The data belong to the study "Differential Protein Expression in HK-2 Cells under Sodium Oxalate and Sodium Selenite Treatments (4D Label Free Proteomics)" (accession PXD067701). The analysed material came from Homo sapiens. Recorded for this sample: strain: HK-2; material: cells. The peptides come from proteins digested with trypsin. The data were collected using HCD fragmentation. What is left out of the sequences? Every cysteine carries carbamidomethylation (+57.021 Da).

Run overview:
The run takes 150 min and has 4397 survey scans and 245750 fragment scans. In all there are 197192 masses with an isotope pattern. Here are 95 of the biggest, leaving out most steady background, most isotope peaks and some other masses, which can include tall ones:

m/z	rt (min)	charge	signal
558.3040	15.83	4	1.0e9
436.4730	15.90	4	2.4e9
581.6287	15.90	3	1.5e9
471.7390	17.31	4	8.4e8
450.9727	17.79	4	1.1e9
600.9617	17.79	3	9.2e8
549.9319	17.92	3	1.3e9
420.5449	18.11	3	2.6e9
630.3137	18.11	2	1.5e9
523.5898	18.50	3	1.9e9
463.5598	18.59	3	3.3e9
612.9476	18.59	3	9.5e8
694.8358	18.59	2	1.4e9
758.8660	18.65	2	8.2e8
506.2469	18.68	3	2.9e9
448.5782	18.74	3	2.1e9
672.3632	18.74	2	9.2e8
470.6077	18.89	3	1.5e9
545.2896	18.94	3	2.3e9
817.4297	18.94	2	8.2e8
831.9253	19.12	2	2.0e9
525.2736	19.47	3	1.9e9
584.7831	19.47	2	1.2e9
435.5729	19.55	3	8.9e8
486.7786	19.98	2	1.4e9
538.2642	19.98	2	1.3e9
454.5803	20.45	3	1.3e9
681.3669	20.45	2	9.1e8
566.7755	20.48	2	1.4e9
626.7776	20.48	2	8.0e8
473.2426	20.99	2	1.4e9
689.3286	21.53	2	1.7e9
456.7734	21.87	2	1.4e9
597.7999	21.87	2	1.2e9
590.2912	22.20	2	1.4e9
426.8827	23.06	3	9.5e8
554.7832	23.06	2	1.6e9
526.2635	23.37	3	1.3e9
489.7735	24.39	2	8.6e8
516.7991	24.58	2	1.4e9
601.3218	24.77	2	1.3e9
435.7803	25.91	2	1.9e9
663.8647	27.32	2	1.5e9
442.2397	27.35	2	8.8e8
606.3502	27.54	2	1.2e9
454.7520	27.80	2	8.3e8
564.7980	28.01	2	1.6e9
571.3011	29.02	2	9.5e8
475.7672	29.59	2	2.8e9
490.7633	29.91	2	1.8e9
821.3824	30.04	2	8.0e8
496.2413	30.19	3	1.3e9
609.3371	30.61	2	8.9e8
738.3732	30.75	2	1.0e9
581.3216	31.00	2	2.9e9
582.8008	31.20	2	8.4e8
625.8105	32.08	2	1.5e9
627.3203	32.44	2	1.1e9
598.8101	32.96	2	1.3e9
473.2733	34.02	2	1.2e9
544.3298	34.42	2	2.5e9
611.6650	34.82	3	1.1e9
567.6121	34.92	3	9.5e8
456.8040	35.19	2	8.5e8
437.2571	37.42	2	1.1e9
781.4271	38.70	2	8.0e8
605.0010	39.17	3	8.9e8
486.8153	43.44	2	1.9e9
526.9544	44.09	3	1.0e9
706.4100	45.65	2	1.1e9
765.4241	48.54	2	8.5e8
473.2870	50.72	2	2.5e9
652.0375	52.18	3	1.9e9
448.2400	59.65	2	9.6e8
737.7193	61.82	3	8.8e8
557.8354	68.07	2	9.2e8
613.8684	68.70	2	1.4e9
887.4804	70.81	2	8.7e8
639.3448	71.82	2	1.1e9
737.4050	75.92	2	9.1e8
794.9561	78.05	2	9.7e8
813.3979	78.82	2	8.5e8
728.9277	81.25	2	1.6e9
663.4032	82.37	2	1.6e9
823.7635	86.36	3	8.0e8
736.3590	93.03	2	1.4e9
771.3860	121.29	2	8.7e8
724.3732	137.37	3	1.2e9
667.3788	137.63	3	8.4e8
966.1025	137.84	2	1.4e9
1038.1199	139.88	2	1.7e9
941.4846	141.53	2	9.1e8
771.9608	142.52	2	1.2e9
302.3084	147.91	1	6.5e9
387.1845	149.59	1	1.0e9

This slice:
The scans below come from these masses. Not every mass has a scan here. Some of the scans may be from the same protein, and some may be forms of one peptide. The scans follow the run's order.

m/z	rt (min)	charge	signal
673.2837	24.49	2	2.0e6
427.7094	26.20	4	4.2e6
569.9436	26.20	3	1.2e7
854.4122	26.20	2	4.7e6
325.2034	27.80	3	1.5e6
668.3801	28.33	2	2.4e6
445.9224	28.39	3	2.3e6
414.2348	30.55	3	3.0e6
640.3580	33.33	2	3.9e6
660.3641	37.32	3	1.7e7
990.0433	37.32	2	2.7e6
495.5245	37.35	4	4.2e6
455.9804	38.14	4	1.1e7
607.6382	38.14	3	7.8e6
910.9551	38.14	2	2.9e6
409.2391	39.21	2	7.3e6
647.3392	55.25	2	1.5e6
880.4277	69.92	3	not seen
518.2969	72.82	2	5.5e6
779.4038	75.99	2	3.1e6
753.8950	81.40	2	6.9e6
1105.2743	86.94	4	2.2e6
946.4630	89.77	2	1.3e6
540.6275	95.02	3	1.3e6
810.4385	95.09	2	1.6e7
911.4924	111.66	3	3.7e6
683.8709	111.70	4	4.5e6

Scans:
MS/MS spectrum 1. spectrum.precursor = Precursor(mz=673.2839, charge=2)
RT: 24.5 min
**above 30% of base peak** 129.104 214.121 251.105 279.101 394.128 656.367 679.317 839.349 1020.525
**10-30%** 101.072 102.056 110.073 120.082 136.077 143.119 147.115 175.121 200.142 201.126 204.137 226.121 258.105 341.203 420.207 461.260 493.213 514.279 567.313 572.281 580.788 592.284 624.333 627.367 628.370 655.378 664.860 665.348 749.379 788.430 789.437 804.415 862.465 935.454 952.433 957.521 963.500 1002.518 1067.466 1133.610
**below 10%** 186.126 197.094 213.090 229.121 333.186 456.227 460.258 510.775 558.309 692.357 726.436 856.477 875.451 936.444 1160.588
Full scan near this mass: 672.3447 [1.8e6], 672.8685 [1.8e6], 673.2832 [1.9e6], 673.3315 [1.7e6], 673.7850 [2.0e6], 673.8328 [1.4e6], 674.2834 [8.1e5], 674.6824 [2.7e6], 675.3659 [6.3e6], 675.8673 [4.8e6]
Match: DYDLCSVCEGK, secure
Source protein: Sequestosome-1 (SQSTM1, Q13501)
Ions assigned: a2 at 251.105 | b3 at 394.128 | y1-H2O at 129.104 | y7 at 839.349 | b2 at 279.101 | y6 at 679.317 | y4 at 493.213 | y2 at 204.137 | y9 at 1067.466 | imm. Y at 136.077 | y1 at 147.115 | y8 at 952.433 | y5 at 592.284 | imm. E at 102.056 | y2-H2O at 186.126

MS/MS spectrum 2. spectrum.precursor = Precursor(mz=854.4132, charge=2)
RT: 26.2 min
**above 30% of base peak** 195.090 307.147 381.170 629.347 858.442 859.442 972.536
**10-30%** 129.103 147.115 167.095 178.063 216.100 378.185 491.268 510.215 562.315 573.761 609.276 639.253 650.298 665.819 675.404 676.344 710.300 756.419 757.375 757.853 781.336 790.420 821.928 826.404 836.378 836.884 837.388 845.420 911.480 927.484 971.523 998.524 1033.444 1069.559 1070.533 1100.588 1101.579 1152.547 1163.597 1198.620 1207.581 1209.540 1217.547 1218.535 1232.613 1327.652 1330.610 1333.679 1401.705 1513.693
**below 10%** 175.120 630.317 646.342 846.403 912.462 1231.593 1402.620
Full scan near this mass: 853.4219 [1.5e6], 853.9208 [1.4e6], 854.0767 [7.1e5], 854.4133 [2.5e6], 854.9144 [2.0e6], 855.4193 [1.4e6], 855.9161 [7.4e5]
Match: GHWEEAAHDLALACK, secure
Source protein: Hsc70-interacting protein (ST13, P50502) (or a close relative)
Ions assigned: b2 at 195.090 | y2 at 307.147 | b3 at 381.170 | y3 at 378.185 | y13++ at 757.375 | b11++ at 609.276 | y12 at 1327.652 | y1 at 147.115 | y8 at 927.484 | y1-H2O at 129.103 | b11 at 1217.547 | y9 at 998.524 | b7 at 781.336 | y10 at 1069.559 | b4 at 510.215 | y4 at 491.268 | a2 at 167.095 | b6 at 710.300 | b5 at 639.253 | y7 at 790.420 | b10++ at 573.761 | y5 at 562.315 | b12++ at 665.819

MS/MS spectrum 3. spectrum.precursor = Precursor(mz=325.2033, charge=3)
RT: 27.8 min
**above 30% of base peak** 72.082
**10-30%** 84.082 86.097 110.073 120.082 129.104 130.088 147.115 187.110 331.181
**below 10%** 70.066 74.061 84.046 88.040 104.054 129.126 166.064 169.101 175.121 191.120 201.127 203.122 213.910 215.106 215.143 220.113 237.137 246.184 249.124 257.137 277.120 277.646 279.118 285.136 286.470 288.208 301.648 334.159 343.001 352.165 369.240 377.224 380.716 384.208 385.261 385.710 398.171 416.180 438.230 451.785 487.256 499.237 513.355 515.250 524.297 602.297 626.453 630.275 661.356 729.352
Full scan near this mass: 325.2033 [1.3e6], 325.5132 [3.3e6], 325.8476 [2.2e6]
Match: AFELKPLR, favoured
Source protein: Zinc finger C3H1 domain-containing protein (ZFC3H1, O60293), if the peptide is right
Ions assigned: imm. F at 120.082 | imm. K-NH3 at 84.082 | imm. L/I at 86.097 | y3 at 385.261 | a2 at 191.120 | y6-H2O++ at 369.240 | y1 at 175.121 | imm. P at 70.066 | y4 at 513.355 | y7++ at 451.785 | y5 at 626.453 | y2 at 288.208 | imm. E-H2O at 84.046

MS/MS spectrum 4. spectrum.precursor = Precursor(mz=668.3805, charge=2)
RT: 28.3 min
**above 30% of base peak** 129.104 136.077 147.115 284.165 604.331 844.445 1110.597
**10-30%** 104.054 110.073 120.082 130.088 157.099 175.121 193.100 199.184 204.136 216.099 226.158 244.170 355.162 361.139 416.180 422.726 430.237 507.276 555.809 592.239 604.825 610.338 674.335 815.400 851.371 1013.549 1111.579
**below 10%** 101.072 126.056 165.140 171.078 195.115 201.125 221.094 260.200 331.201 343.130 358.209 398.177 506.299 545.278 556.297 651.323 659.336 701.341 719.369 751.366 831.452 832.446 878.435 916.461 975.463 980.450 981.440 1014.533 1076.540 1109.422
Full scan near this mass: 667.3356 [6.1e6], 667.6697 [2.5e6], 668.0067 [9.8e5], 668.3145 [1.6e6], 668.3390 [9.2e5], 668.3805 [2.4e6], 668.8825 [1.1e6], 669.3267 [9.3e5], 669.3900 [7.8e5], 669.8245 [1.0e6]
Match: KPPPPELDMAIK, probable
Source protein: UPF0690 protein C1orf52 (C1orf52, Q8N6N3)
Ions assigned: y1-H2O at 129.104 | y11++ at 604.331 | y10 at 1110.597 | y1 at 147.115 | y9++ at 507.276 | y10++ at 555.809 | b2 at 226.158 | y9 at 1013.549 | y1-NH3 at 130.088 | imm. M at 104.054 | y2 at 260.200

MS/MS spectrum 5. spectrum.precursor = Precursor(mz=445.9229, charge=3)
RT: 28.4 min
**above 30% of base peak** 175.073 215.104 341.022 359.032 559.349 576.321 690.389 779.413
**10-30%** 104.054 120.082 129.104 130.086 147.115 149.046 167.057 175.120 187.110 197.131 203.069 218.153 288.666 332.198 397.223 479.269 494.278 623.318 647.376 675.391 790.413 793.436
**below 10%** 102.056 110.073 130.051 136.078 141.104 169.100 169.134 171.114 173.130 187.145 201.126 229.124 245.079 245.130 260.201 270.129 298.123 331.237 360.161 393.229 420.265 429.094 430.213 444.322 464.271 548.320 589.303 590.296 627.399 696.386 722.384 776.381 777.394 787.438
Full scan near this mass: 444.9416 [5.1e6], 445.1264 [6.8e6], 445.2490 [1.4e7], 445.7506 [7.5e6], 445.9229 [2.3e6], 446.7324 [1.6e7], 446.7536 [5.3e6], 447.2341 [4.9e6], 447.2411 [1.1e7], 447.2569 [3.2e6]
Match: KPPPPELDMAIK, probable
Source protein: UPF0690 protein C1orf52 (C1orf52, Q8N6N3)
Ions assigned: y6 at 690.389 | y1 at 147.115 | y1-H2O at 129.104 | imm. M at 104.054 | y1-NH3 at 130.086 | imm. E at 102.056 | y3 at 331.237 | y2 at 260.201 | b4 at 420.265

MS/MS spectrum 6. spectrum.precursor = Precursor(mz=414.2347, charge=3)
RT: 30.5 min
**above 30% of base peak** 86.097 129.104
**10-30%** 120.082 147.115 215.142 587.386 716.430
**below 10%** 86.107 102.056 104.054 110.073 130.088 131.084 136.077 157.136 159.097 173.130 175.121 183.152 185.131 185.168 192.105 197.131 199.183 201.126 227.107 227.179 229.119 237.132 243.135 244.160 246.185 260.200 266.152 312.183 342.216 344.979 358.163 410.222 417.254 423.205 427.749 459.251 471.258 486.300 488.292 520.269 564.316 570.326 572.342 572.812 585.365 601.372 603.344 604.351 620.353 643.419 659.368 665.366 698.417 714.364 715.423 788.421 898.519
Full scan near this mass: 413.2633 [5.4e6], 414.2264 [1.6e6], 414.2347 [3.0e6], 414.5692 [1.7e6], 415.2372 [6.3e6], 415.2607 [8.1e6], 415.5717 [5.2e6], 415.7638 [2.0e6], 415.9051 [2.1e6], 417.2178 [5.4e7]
Match: TGEVHIGGVMLK, favoured
Source protein: Fermitin family homolog 2 (FERMT2, Q96AC1), if the peptide is right
Ions assigned: imm. L/I at 86.097 | y1-H2O at 129.104 | y1 at 147.115 | imm. H at 110.073 | y2 at 260.200 | y1-NH3 at 130.088 | y6 at 604.351 | imm. E at 102.056 | y11++ at 570.326 | y8++ at 427.749 | imm. M at 104.054 | int(GEVH) at 423.205 | a2 at 131.084

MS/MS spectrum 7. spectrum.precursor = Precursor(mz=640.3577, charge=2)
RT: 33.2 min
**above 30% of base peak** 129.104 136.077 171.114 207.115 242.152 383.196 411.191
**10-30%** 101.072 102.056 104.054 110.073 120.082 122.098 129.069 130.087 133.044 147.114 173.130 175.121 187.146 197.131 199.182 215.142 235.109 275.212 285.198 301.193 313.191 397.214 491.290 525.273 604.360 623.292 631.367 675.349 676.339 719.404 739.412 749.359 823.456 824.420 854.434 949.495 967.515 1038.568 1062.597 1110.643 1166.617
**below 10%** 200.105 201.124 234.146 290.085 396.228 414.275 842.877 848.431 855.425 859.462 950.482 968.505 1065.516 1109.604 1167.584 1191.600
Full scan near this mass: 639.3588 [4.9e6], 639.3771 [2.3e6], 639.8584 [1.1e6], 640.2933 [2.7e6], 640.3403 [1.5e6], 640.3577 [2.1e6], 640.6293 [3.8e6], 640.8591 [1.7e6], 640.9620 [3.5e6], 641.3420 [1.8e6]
Match: IGAALDTIQYSK, secure
Source protein: Sequestosome-1 (SQSTM1, Q13501)
Ions assigned: imm. Y at 136.077 | y1-H2O at 129.104 | b3 at 242.152 | b2 at 171.114 | y7 at 854.434 | y8-H2O at 949.495 | y1 at 147.114 | y11 at 1166.617 | y8 at 967.515 | imm. Q at 101.072 | b4 at 313.191 | y9 at 1038.568 | y1-NH3 at 130.087 | y4 at 525.273 | y6 at 739.412 | y3 at 397.214 | y8-NH3 at 950.482 | y10 at 1109.604 | int(GAA) at 200.105 | y2 at 234.146

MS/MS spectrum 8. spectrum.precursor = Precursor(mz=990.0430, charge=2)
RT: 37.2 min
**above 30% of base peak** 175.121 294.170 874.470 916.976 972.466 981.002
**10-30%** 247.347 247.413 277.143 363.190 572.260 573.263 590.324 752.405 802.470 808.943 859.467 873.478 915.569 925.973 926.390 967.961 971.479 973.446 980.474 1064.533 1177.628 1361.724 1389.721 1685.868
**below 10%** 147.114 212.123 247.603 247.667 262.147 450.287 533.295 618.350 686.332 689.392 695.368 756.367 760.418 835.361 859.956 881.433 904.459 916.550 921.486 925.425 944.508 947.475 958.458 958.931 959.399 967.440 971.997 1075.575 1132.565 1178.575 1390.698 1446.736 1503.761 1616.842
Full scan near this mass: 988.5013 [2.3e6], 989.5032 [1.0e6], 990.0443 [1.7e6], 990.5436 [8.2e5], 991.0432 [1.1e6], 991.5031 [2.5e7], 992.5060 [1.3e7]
Match: HRPQVAIICGSGLGGLTDK, secure
Source protein: Purine nucleoside phosphorylase (PNP, P00491)
Ions assigned: b18++ at 916.976 | b2 at 294.170 | y17 at 1685.868 | y6 at 590.324 | b8 at 915.569 | b13 at 1389.721 | b2-NH3 at 277.143 | b7 at 802.470 | y3 at 363.190 | b15++ at 752.405 | y14 at 1361.724 | b16++ at 808.943 | b17++ at 859.467 | b16 at 1616.842 | b14 at 1446.736 | y10 at 904.459 | y18++ at 921.486 | b15 at 1503.761 | y8 at 760.418 | y5 at 533.295 | b6 at 689.392 | b5 at 618.350 | b9 at 1075.575 | b13++ at 695.368 | y1 at 147.114

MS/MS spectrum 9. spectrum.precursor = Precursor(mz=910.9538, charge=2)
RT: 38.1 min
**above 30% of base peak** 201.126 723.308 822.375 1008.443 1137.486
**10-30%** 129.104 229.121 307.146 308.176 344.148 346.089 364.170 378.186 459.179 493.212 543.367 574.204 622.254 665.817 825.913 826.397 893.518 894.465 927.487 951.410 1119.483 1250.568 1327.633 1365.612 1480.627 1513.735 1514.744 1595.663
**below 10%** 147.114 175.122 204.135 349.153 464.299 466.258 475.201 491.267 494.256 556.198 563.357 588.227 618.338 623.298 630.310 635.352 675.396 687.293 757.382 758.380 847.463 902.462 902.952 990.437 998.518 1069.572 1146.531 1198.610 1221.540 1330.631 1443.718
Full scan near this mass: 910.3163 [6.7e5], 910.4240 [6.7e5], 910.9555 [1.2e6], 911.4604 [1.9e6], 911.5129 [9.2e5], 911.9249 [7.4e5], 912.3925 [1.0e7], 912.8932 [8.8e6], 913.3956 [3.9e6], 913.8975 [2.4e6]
Against scan 2, the neutral mass is about 113.08 Da heavier. Recurring here: scan 2's y1, y2, y3, y4, y8, y9, y10 and y12. Moved by the same mass, divided by the ion's charge: scan 2's b2 to 308.176 (b3 here), b3 to 494.256 (b4 here), b4 to 623.298 (b5 here), b10++ to 630.310 (b11++ here), b11 to 1330.631 (b12 here).
Match: LGHWEEAAHDLALACK, secure
Source protein: Hsc70-interacting protein (ST13, P50502) (or a close relative)
Ions assigned: b3 at 308.176 | y2 at 307.146 | b14 at 1514.744 | y12 at 1327.633 | y3 at 378.186 | y13 at 1513.735 | b12++ at 665.817 | y14++ at 825.913 | y1-H2O at 129.104 | y8 at 927.487 | y1 at 147.114 | b12 at 1330.631 | b5 at 623.298 | b13 at 1443.718 | y11 at 1198.610 | y4 at 491.267 | y9 at 998.518 | a4 at 466.258 | y10 at 1069.572 | b4 at 494.256 | b11++ at 630.310 | b10 at 1146.531 | y6 at 675.396

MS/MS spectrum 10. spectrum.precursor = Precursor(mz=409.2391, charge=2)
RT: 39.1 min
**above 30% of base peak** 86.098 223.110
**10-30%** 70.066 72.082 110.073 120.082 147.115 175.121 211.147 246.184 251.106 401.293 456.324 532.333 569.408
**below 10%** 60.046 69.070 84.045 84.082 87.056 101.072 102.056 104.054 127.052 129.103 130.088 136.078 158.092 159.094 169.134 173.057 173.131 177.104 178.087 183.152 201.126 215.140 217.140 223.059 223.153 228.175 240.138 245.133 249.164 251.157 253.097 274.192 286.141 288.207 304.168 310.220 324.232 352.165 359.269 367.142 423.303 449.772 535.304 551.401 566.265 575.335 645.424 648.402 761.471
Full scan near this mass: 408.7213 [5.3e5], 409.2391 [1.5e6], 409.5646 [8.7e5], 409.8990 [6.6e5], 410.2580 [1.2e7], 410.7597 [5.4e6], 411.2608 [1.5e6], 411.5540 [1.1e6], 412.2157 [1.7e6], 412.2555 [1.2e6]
Match: GDIMLIR, probable
Source protein: Purine nucleoside phosphorylase (PNP, P00491)
Ions assigned: imm. L/I at 86.098 | y4 at 532.333 | y1 at 175.121 | y3 at 401.293 | y5 at 645.424 | y2 at 288.207 | b2 at 173.057 | b3 at 286.141 | imm. M at 104.054 | y1-NH3 at 158.092

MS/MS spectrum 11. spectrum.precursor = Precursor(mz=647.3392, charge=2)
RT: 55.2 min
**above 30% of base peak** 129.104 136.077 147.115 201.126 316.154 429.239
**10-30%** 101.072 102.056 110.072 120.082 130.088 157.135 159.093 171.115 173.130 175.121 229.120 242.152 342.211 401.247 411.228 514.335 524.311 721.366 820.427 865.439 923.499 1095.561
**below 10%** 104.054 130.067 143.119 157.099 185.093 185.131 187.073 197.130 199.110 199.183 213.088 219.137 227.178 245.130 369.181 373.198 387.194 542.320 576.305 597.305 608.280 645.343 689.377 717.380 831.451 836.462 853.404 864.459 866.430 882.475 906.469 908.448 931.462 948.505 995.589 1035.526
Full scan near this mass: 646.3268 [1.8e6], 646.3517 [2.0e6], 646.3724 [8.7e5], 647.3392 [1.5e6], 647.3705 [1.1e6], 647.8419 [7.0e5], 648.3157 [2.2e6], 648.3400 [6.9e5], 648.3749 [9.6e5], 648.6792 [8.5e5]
Match: TPFQVLMNSEK, probable
Source protein: Transmembrane 9 superfamily member 4 (TM9SF4, Q92544)
Ions assigned: y1-H2O at 129.104 | y1 at 147.115 | imm. F at 120.082 | a2 at 171.115 | y7 at 820.427 | y1-NH3 at 130.088 | y6 at 721.366 | imm. Q at 101.072 | y9 at 1095.561 | imm. E at 102.056 | y8 at 948.505 | y5 at 608.280 | b2 at 199.110 | b8 at 931.462 | imm. M at 104.054

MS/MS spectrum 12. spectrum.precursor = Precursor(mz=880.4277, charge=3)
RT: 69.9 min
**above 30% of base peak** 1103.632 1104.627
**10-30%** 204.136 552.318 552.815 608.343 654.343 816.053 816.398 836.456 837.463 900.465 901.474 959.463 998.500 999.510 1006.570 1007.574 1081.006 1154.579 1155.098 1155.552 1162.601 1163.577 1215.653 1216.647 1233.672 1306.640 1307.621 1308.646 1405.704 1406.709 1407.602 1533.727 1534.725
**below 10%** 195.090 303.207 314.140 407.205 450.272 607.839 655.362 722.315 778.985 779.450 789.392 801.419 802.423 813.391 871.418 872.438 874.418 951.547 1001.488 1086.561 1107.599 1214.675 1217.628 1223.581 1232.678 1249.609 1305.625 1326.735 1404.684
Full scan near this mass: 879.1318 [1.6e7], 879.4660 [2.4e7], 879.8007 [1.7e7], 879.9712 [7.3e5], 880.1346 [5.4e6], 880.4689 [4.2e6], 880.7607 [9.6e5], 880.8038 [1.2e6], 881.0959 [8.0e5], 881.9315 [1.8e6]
Match: HGHFGWPGWEMGPPGNWSPRPPR, uncertain
Source protein: Sequestosome-1 (SQSTM1, Q13501), if the peptide is right
Ions assigned: y17++ at 959.463 | y19++ at 1081.006 | b2 at 195.090 | y14++ at 789.392 | b3-H2O at 314.140 | precursor-H2O+++ at 874.418 | b6 at 722.315
Looks chimeric with: KYGGPPPDSVYSGVQPGIGTEVFVGK (3+, m/z 879.13): y2 at 204.136 | y4 at 450.272 | y8 at 836.456 | b10 at 998.500 | b14 at 1404.684

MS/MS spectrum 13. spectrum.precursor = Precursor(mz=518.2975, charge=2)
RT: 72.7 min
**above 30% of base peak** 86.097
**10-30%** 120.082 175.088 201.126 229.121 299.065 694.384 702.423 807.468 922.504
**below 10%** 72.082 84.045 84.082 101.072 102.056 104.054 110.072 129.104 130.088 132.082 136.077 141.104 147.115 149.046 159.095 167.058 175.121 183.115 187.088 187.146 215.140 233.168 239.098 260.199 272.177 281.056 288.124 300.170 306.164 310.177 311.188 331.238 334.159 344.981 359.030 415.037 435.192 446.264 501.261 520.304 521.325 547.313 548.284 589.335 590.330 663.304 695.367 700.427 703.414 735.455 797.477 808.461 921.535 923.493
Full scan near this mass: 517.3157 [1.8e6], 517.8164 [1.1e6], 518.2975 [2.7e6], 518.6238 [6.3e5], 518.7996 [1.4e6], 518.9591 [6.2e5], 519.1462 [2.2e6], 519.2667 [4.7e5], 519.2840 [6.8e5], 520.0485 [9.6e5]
Match: IDLFTDAIK, secure
Source protein: Hsc70-interacting protein (ST13, P50502) (or a close relative)
Ions assigned: imm. L/I at 86.097 | imm. F at 120.082 | b2 at 229.121 | a2 at 201.126 | y8 at 922.504 | y7 at 807.468 | y6 at 694.384 | y5 at 547.313 | y1-H2O at 129.104 | y1 at 147.115 | imm. K-NH3 at 84.082 | y3 at 331.238 | y1-NH3 at 130.088 | int(TDA) at 288.124 | y4 at 446.264 | int(FTDA) at 435.192 | b5 at 590.330 | y2 at 260.199

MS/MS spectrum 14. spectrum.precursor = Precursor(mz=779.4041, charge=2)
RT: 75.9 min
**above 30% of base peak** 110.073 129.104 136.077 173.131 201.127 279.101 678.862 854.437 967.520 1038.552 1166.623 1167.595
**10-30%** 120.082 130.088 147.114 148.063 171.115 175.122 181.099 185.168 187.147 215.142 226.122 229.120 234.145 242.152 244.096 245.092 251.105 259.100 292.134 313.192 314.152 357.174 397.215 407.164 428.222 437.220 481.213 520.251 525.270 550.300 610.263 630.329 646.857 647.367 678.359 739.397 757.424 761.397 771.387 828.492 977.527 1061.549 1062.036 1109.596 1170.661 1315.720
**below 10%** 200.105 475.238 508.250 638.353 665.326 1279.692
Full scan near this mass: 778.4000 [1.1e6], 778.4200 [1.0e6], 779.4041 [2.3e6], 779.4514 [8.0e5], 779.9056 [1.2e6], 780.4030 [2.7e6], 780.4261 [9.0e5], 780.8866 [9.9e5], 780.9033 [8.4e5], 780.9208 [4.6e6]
Relative to scan 7, this peptide measures about 278.09 Da heavier. The peaks in common include that scan's y3, y4, y6, y7, y8, y9, y10 and y11. Shifted by that mass: scan 7's b3 to 520.251 (b5 here).
Match: YDIGAALDTIQYSK, secure
Source protein: Sequestosome-1 (SQSTM1, Q13501)
Ions assigned: imm. Y at 136.077 | b2 at 279.101 | y11 at 1166.623 | y9 at 1038.552 | y8 at 967.520 | y7 at 854.437 | int(DI-CO) at 201.127 | y1-H2O at 129.104 | y1 at 147.114 | y4 at 525.270 | a2 at 251.105 | y3 at 397.215 | y10 at 1109.596 | y6 at 739.397 | int(IQ) at 242.152 | int(IG) at 171.115 | int(DI) at 229.120 | y2 at 234.145 | int(QY) at 292.134 | int(TI) at 215.142 | int(IGAA) at 313.192 | b5 at 520.251 | y1-NH3 at 130.088 | int(TI-CO) at 187.147 | y4-NH3 at 508.250 | y5 at 638.353 | y12 at 1279.692 | int(GAA) at 200.105

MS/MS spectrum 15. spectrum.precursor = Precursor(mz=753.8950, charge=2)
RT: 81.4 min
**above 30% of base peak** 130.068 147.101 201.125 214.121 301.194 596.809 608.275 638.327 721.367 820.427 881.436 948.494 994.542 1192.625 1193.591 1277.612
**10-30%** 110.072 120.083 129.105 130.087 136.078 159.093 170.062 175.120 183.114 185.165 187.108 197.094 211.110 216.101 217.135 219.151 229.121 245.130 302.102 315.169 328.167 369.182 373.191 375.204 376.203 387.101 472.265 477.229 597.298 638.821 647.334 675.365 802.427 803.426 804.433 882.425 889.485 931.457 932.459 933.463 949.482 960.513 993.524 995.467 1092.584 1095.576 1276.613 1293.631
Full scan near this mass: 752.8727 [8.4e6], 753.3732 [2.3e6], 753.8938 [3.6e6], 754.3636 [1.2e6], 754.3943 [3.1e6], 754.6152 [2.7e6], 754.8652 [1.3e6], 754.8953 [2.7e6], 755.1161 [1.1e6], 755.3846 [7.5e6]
Compared with scan 11, the neutral mass is about 213.11 Da heavier. Recurring here: scan 11's y5, y6, y7, y8 and y9.
Match: VNTPFQVLMNSEK, secure
Source protein: Transmembrane 9 superfamily member 4 (TM9SF4, Q92544)
Ions assigned: b2 at 214.121 | y10 at 1192.625 | y7 at 820.427 | y5 at 608.275 | y8 at 948.494 | y6 at 721.367 | y10++ at 596.809 | y11-H2O++ at 638.327 | y1-H2O at 129.105 | imm. F at 120.083 | y9 at 1095.576 | y11 at 1293.631 | b3 at 315.169 | int(PFQ) at 373.191 | y8-NH3 at 931.457 | int(FQV) at 375.204 | b2-NH3 at 197.094 | y11-NH3 at 1276.613 | int(QVLM) at 472.265 | y4 at 477.229 | y11++ at 647.334 | y1-NH3 at 130.087 | y7-H2O at 802.427 | y11-NH3++ at 638.821

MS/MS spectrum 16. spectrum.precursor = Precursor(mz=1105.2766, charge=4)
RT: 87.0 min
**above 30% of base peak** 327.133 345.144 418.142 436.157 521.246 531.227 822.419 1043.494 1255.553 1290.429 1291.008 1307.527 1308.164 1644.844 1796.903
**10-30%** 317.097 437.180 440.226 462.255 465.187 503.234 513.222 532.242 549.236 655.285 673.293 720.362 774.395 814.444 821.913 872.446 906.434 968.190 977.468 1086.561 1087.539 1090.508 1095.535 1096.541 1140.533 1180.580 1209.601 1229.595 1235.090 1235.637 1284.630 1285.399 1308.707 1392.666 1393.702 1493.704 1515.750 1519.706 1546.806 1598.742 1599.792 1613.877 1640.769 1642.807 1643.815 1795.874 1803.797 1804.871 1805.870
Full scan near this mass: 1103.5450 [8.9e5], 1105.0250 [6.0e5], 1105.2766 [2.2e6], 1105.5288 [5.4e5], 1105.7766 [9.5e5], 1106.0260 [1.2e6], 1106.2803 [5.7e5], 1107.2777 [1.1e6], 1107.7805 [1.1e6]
Match: SSCTLPEGTNSSPQEIDPTKENQLYFTYSVHWEESDIK selected as M+1, probable
Source protein: Transmembrane 9 superfamily member 4 (TM9SF4, Q92544)
Ions assigned: b5-H2O at 531.227 | b4 at 436.157 | b4-H2O at 418.142 | y8 at 1043.494 | a5 at 521.246 | y13 at 1640.769 | b5 at 549.236 | y10 at 1229.595 | y12 at 1493.704 | y7 at 906.434 | y11 at 1392.666 | b3-H2O at 317.097 | b17 at 1803.797 | y4 at 462.255 | y6 at 720.362

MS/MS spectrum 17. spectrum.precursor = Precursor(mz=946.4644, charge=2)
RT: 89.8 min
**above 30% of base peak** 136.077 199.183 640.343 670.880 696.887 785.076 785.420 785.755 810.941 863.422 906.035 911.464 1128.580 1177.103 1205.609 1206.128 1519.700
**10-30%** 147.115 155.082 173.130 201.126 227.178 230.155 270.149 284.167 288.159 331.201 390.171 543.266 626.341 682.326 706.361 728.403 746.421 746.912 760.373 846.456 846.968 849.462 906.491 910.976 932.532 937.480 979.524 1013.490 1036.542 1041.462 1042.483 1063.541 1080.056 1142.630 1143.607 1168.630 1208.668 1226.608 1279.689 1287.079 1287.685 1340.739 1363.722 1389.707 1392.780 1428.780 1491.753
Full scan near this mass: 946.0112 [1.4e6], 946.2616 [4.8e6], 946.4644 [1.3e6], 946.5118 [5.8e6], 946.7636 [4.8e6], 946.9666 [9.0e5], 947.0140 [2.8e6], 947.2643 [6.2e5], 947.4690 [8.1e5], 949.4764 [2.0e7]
Match: LPYEYYSLPFCQPSK, favoured
Source protein: Transmembrane 9 superfamily member 4 (TM9SF4, Q92544), if the peptide is right
Ions assigned: y7 at 863.422 | imm. Y at 136.077 | y10 at 1226.608 | y9 at 1063.541 | y3 at 331.201 | y1 at 147.115

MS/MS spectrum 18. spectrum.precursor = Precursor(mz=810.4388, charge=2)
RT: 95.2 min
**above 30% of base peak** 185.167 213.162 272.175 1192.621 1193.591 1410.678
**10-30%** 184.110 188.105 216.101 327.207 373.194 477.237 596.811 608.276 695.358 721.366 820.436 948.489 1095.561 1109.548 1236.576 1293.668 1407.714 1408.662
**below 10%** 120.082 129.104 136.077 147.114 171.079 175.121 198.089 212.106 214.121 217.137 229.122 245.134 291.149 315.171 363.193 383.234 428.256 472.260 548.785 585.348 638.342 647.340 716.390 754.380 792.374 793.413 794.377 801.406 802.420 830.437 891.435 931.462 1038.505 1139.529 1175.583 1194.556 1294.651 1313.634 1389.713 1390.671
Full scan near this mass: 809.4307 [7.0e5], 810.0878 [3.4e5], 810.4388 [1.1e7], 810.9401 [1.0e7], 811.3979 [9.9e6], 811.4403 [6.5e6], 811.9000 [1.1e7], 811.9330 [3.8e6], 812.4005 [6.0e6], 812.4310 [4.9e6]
Compared with scan 15, the neutral mass is about 113.09 Da heavier. Shared peaks include that scan's y5, y6, y7, y8, y9, y10, y10++ and y11++. Shifted by that mass: that scan's b2 to 327.207 (b3 here), b3 to 428.256 (b4 here).
Match: IVNTPFQVLMNSEK, secure
Source protein: Transmembrane 9 superfamily member 4 (TM9SF4, Q92544)
Ions assigned: y10 at 1192.621 | a2 at 185.167 | b2 at 213.162 | b3 at 327.207 | int(NT) at 216.101 | y6 at 721.366 | y10++ at 596.811 | y12 at 1407.714 | y5 at 608.276 | int(NT-CO) at 188.105 | y8 at 948.489 | y7 at 820.436 | int(PFQ) at 373.194 | y9 at 1095.561 | y12-H2O++ at 695.358 | y11 at 1293.668 | y4 at 477.237 | int(PFQV) at 472.260 | imm. F at 120.082 | b4 at 428.256 | y3 at 363.193 | y8-NH3 at 931.462 | int(VN) at 214.121 | int(PF-CO) at 217.137 | y12-NH3 at 1390.671 | y1-H2O at 129.104 | y10-NH3 at 1175.583 | y1 at 147.114 | int(PFQVL) at 585.348 | y11++ at 647.340 | int(PFQVLM) at 716.390 | int(VNT) at 315.171 | int(NT-H2O) at 198.089 | int(PF) at 245.134 | y7-H2O at 802.420 | y12-H2O at 1389.713
Looks chimeric with: NPPGFAFVEFEDPR (2+, m/z 811.40): y1 at 175.121 | b2 at 212.106 | y2 at 272.175 | y7 at 891.435 | y8 at 1038.505 | y9 at 1109.548 | y11 at 1313.634

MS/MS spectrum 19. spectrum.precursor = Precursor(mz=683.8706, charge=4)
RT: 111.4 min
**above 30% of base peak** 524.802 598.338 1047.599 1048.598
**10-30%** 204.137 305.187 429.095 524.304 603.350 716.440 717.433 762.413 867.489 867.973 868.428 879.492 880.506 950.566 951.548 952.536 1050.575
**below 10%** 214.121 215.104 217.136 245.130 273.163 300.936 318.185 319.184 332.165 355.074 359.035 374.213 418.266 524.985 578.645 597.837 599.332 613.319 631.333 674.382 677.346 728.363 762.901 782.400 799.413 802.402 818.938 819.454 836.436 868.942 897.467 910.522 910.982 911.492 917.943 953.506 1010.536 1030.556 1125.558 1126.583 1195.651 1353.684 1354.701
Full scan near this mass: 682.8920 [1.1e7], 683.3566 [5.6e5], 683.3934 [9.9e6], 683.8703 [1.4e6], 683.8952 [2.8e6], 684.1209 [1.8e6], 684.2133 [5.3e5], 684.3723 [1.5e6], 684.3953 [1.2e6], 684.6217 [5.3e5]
Match: NVGESVAAALSPLGIEVDIDVEHGGKR, probable
Source protein: Sequestosome-1 (SQSTM1, Q13501)
Ions assigned: y14++ at 762.413 | y17++ iso1 at 911.492 | y17++ at 910.982 | y12++ at 677.346 | y10 at 1125.558 | b9 at 799.413 | b8 at 728.363 | y15++ at 818.938 | y16+++ at 578.645 | b2 at 214.121 | y12 at 1353.684 | y8 at 897.467 | y9 at 1010.536

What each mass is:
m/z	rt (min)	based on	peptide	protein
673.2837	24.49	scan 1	DYDLCSVCEGK	SQSTM1
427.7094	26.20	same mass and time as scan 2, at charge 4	GHWEEAAHDLALACK	ST13 (or a close relative)
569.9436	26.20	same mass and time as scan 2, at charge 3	GHWEEAAHDLALACK	ST13 (or a close relative)
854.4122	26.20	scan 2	GHWEEAAHDLALACK	ST13 (or a close relative)
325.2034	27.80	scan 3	AFELKPLR (uncertain)	ZFC3H1, if the peptide is right
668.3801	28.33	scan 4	KPPPPELDMAIK	C1orf52
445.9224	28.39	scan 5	KPPPPELDMAIK	C1orf52
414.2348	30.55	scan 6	TGEVHIGGVMLK (uncertain)	FERMT2, if the peptide is right
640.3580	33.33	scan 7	IGAALDTIQYSK	SQSTM1
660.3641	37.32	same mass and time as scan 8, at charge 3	HRPQVAIICGSGLGGLTDK	PNP
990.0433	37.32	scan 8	HRPQVAIICGSGLGGLTDK	PNP
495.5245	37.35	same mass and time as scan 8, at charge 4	HRPQVAIICGSGLGGLTDK	PNP
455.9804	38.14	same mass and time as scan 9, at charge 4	LGHWEEAAHDLALACK	ST13 (or a close relative)
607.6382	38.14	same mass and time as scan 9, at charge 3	LGHWEEAAHDLALACK	ST13 (or a close relative)
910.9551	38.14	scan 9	LGHWEEAAHDLALACK	ST13 (or a close relative)
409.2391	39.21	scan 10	GDIMLIR	PNP
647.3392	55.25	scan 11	TPFQVLMNSEK	TM9SF4
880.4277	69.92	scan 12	HGHFGWPGWEMGPPGNWSPRPPR (uncertain)	SQSTM1, if the peptide is right
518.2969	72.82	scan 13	IDLFTDAIK	ST13 (or a close relative)
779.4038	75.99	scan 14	YDIGAALDTIQYSK	SQSTM1
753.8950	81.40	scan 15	VNTPFQVLMNSEK	TM9SF4
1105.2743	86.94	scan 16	SSCTLPEGTNSSPQEIDPTKENQLYFTYSVHWEESDIK selected as M+1	TM9SF4
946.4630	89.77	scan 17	LPYEYYSLPFCQPSK (uncertain)	TM9SF4, if the peptide is right
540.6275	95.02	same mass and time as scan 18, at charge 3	IVNTPFQVLMNSEK	TM9SF4
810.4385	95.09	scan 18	IVNTPFQVLMNSEK	TM9SF4
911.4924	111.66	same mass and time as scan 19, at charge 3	NVGESVAAALSPLGIEVDIDVEHGGKR	SQSTM1
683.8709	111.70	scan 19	NVGESVAAALSPLGIEVDIDVEHGGKR	SQSTM1

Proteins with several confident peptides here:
- Scans 1, 7, 14 and 19: 4 peptides of Sequestosome-1 (SQSTM1, Q13501). These scans cover residues 147-157, 239-265 and 422-435 of its 440 residues. Scan 12 may belong here too.
- Scans 2, 9 and 13: 3 peptides of Hsc70-interacting protein (ST13, P50502). These scans cover residues 134-142 and 195-210 of its 369 residues. Each could also come from a close relative.
- Scans 8 and 10: 2 peptides of Purine nucleoside phosphorylase (PNP, P00491). These scans cover residues 23-41 and 127-133 of its 289 residues.
- Scans 11, 15, 16 and 18: 4 peptides of Transmembrane 9 superfamily member 4 (TM9SF4, Q92544). These scans cover residues 85-98 and 225-262 of its 642 residues. Scan 17 may belong here too.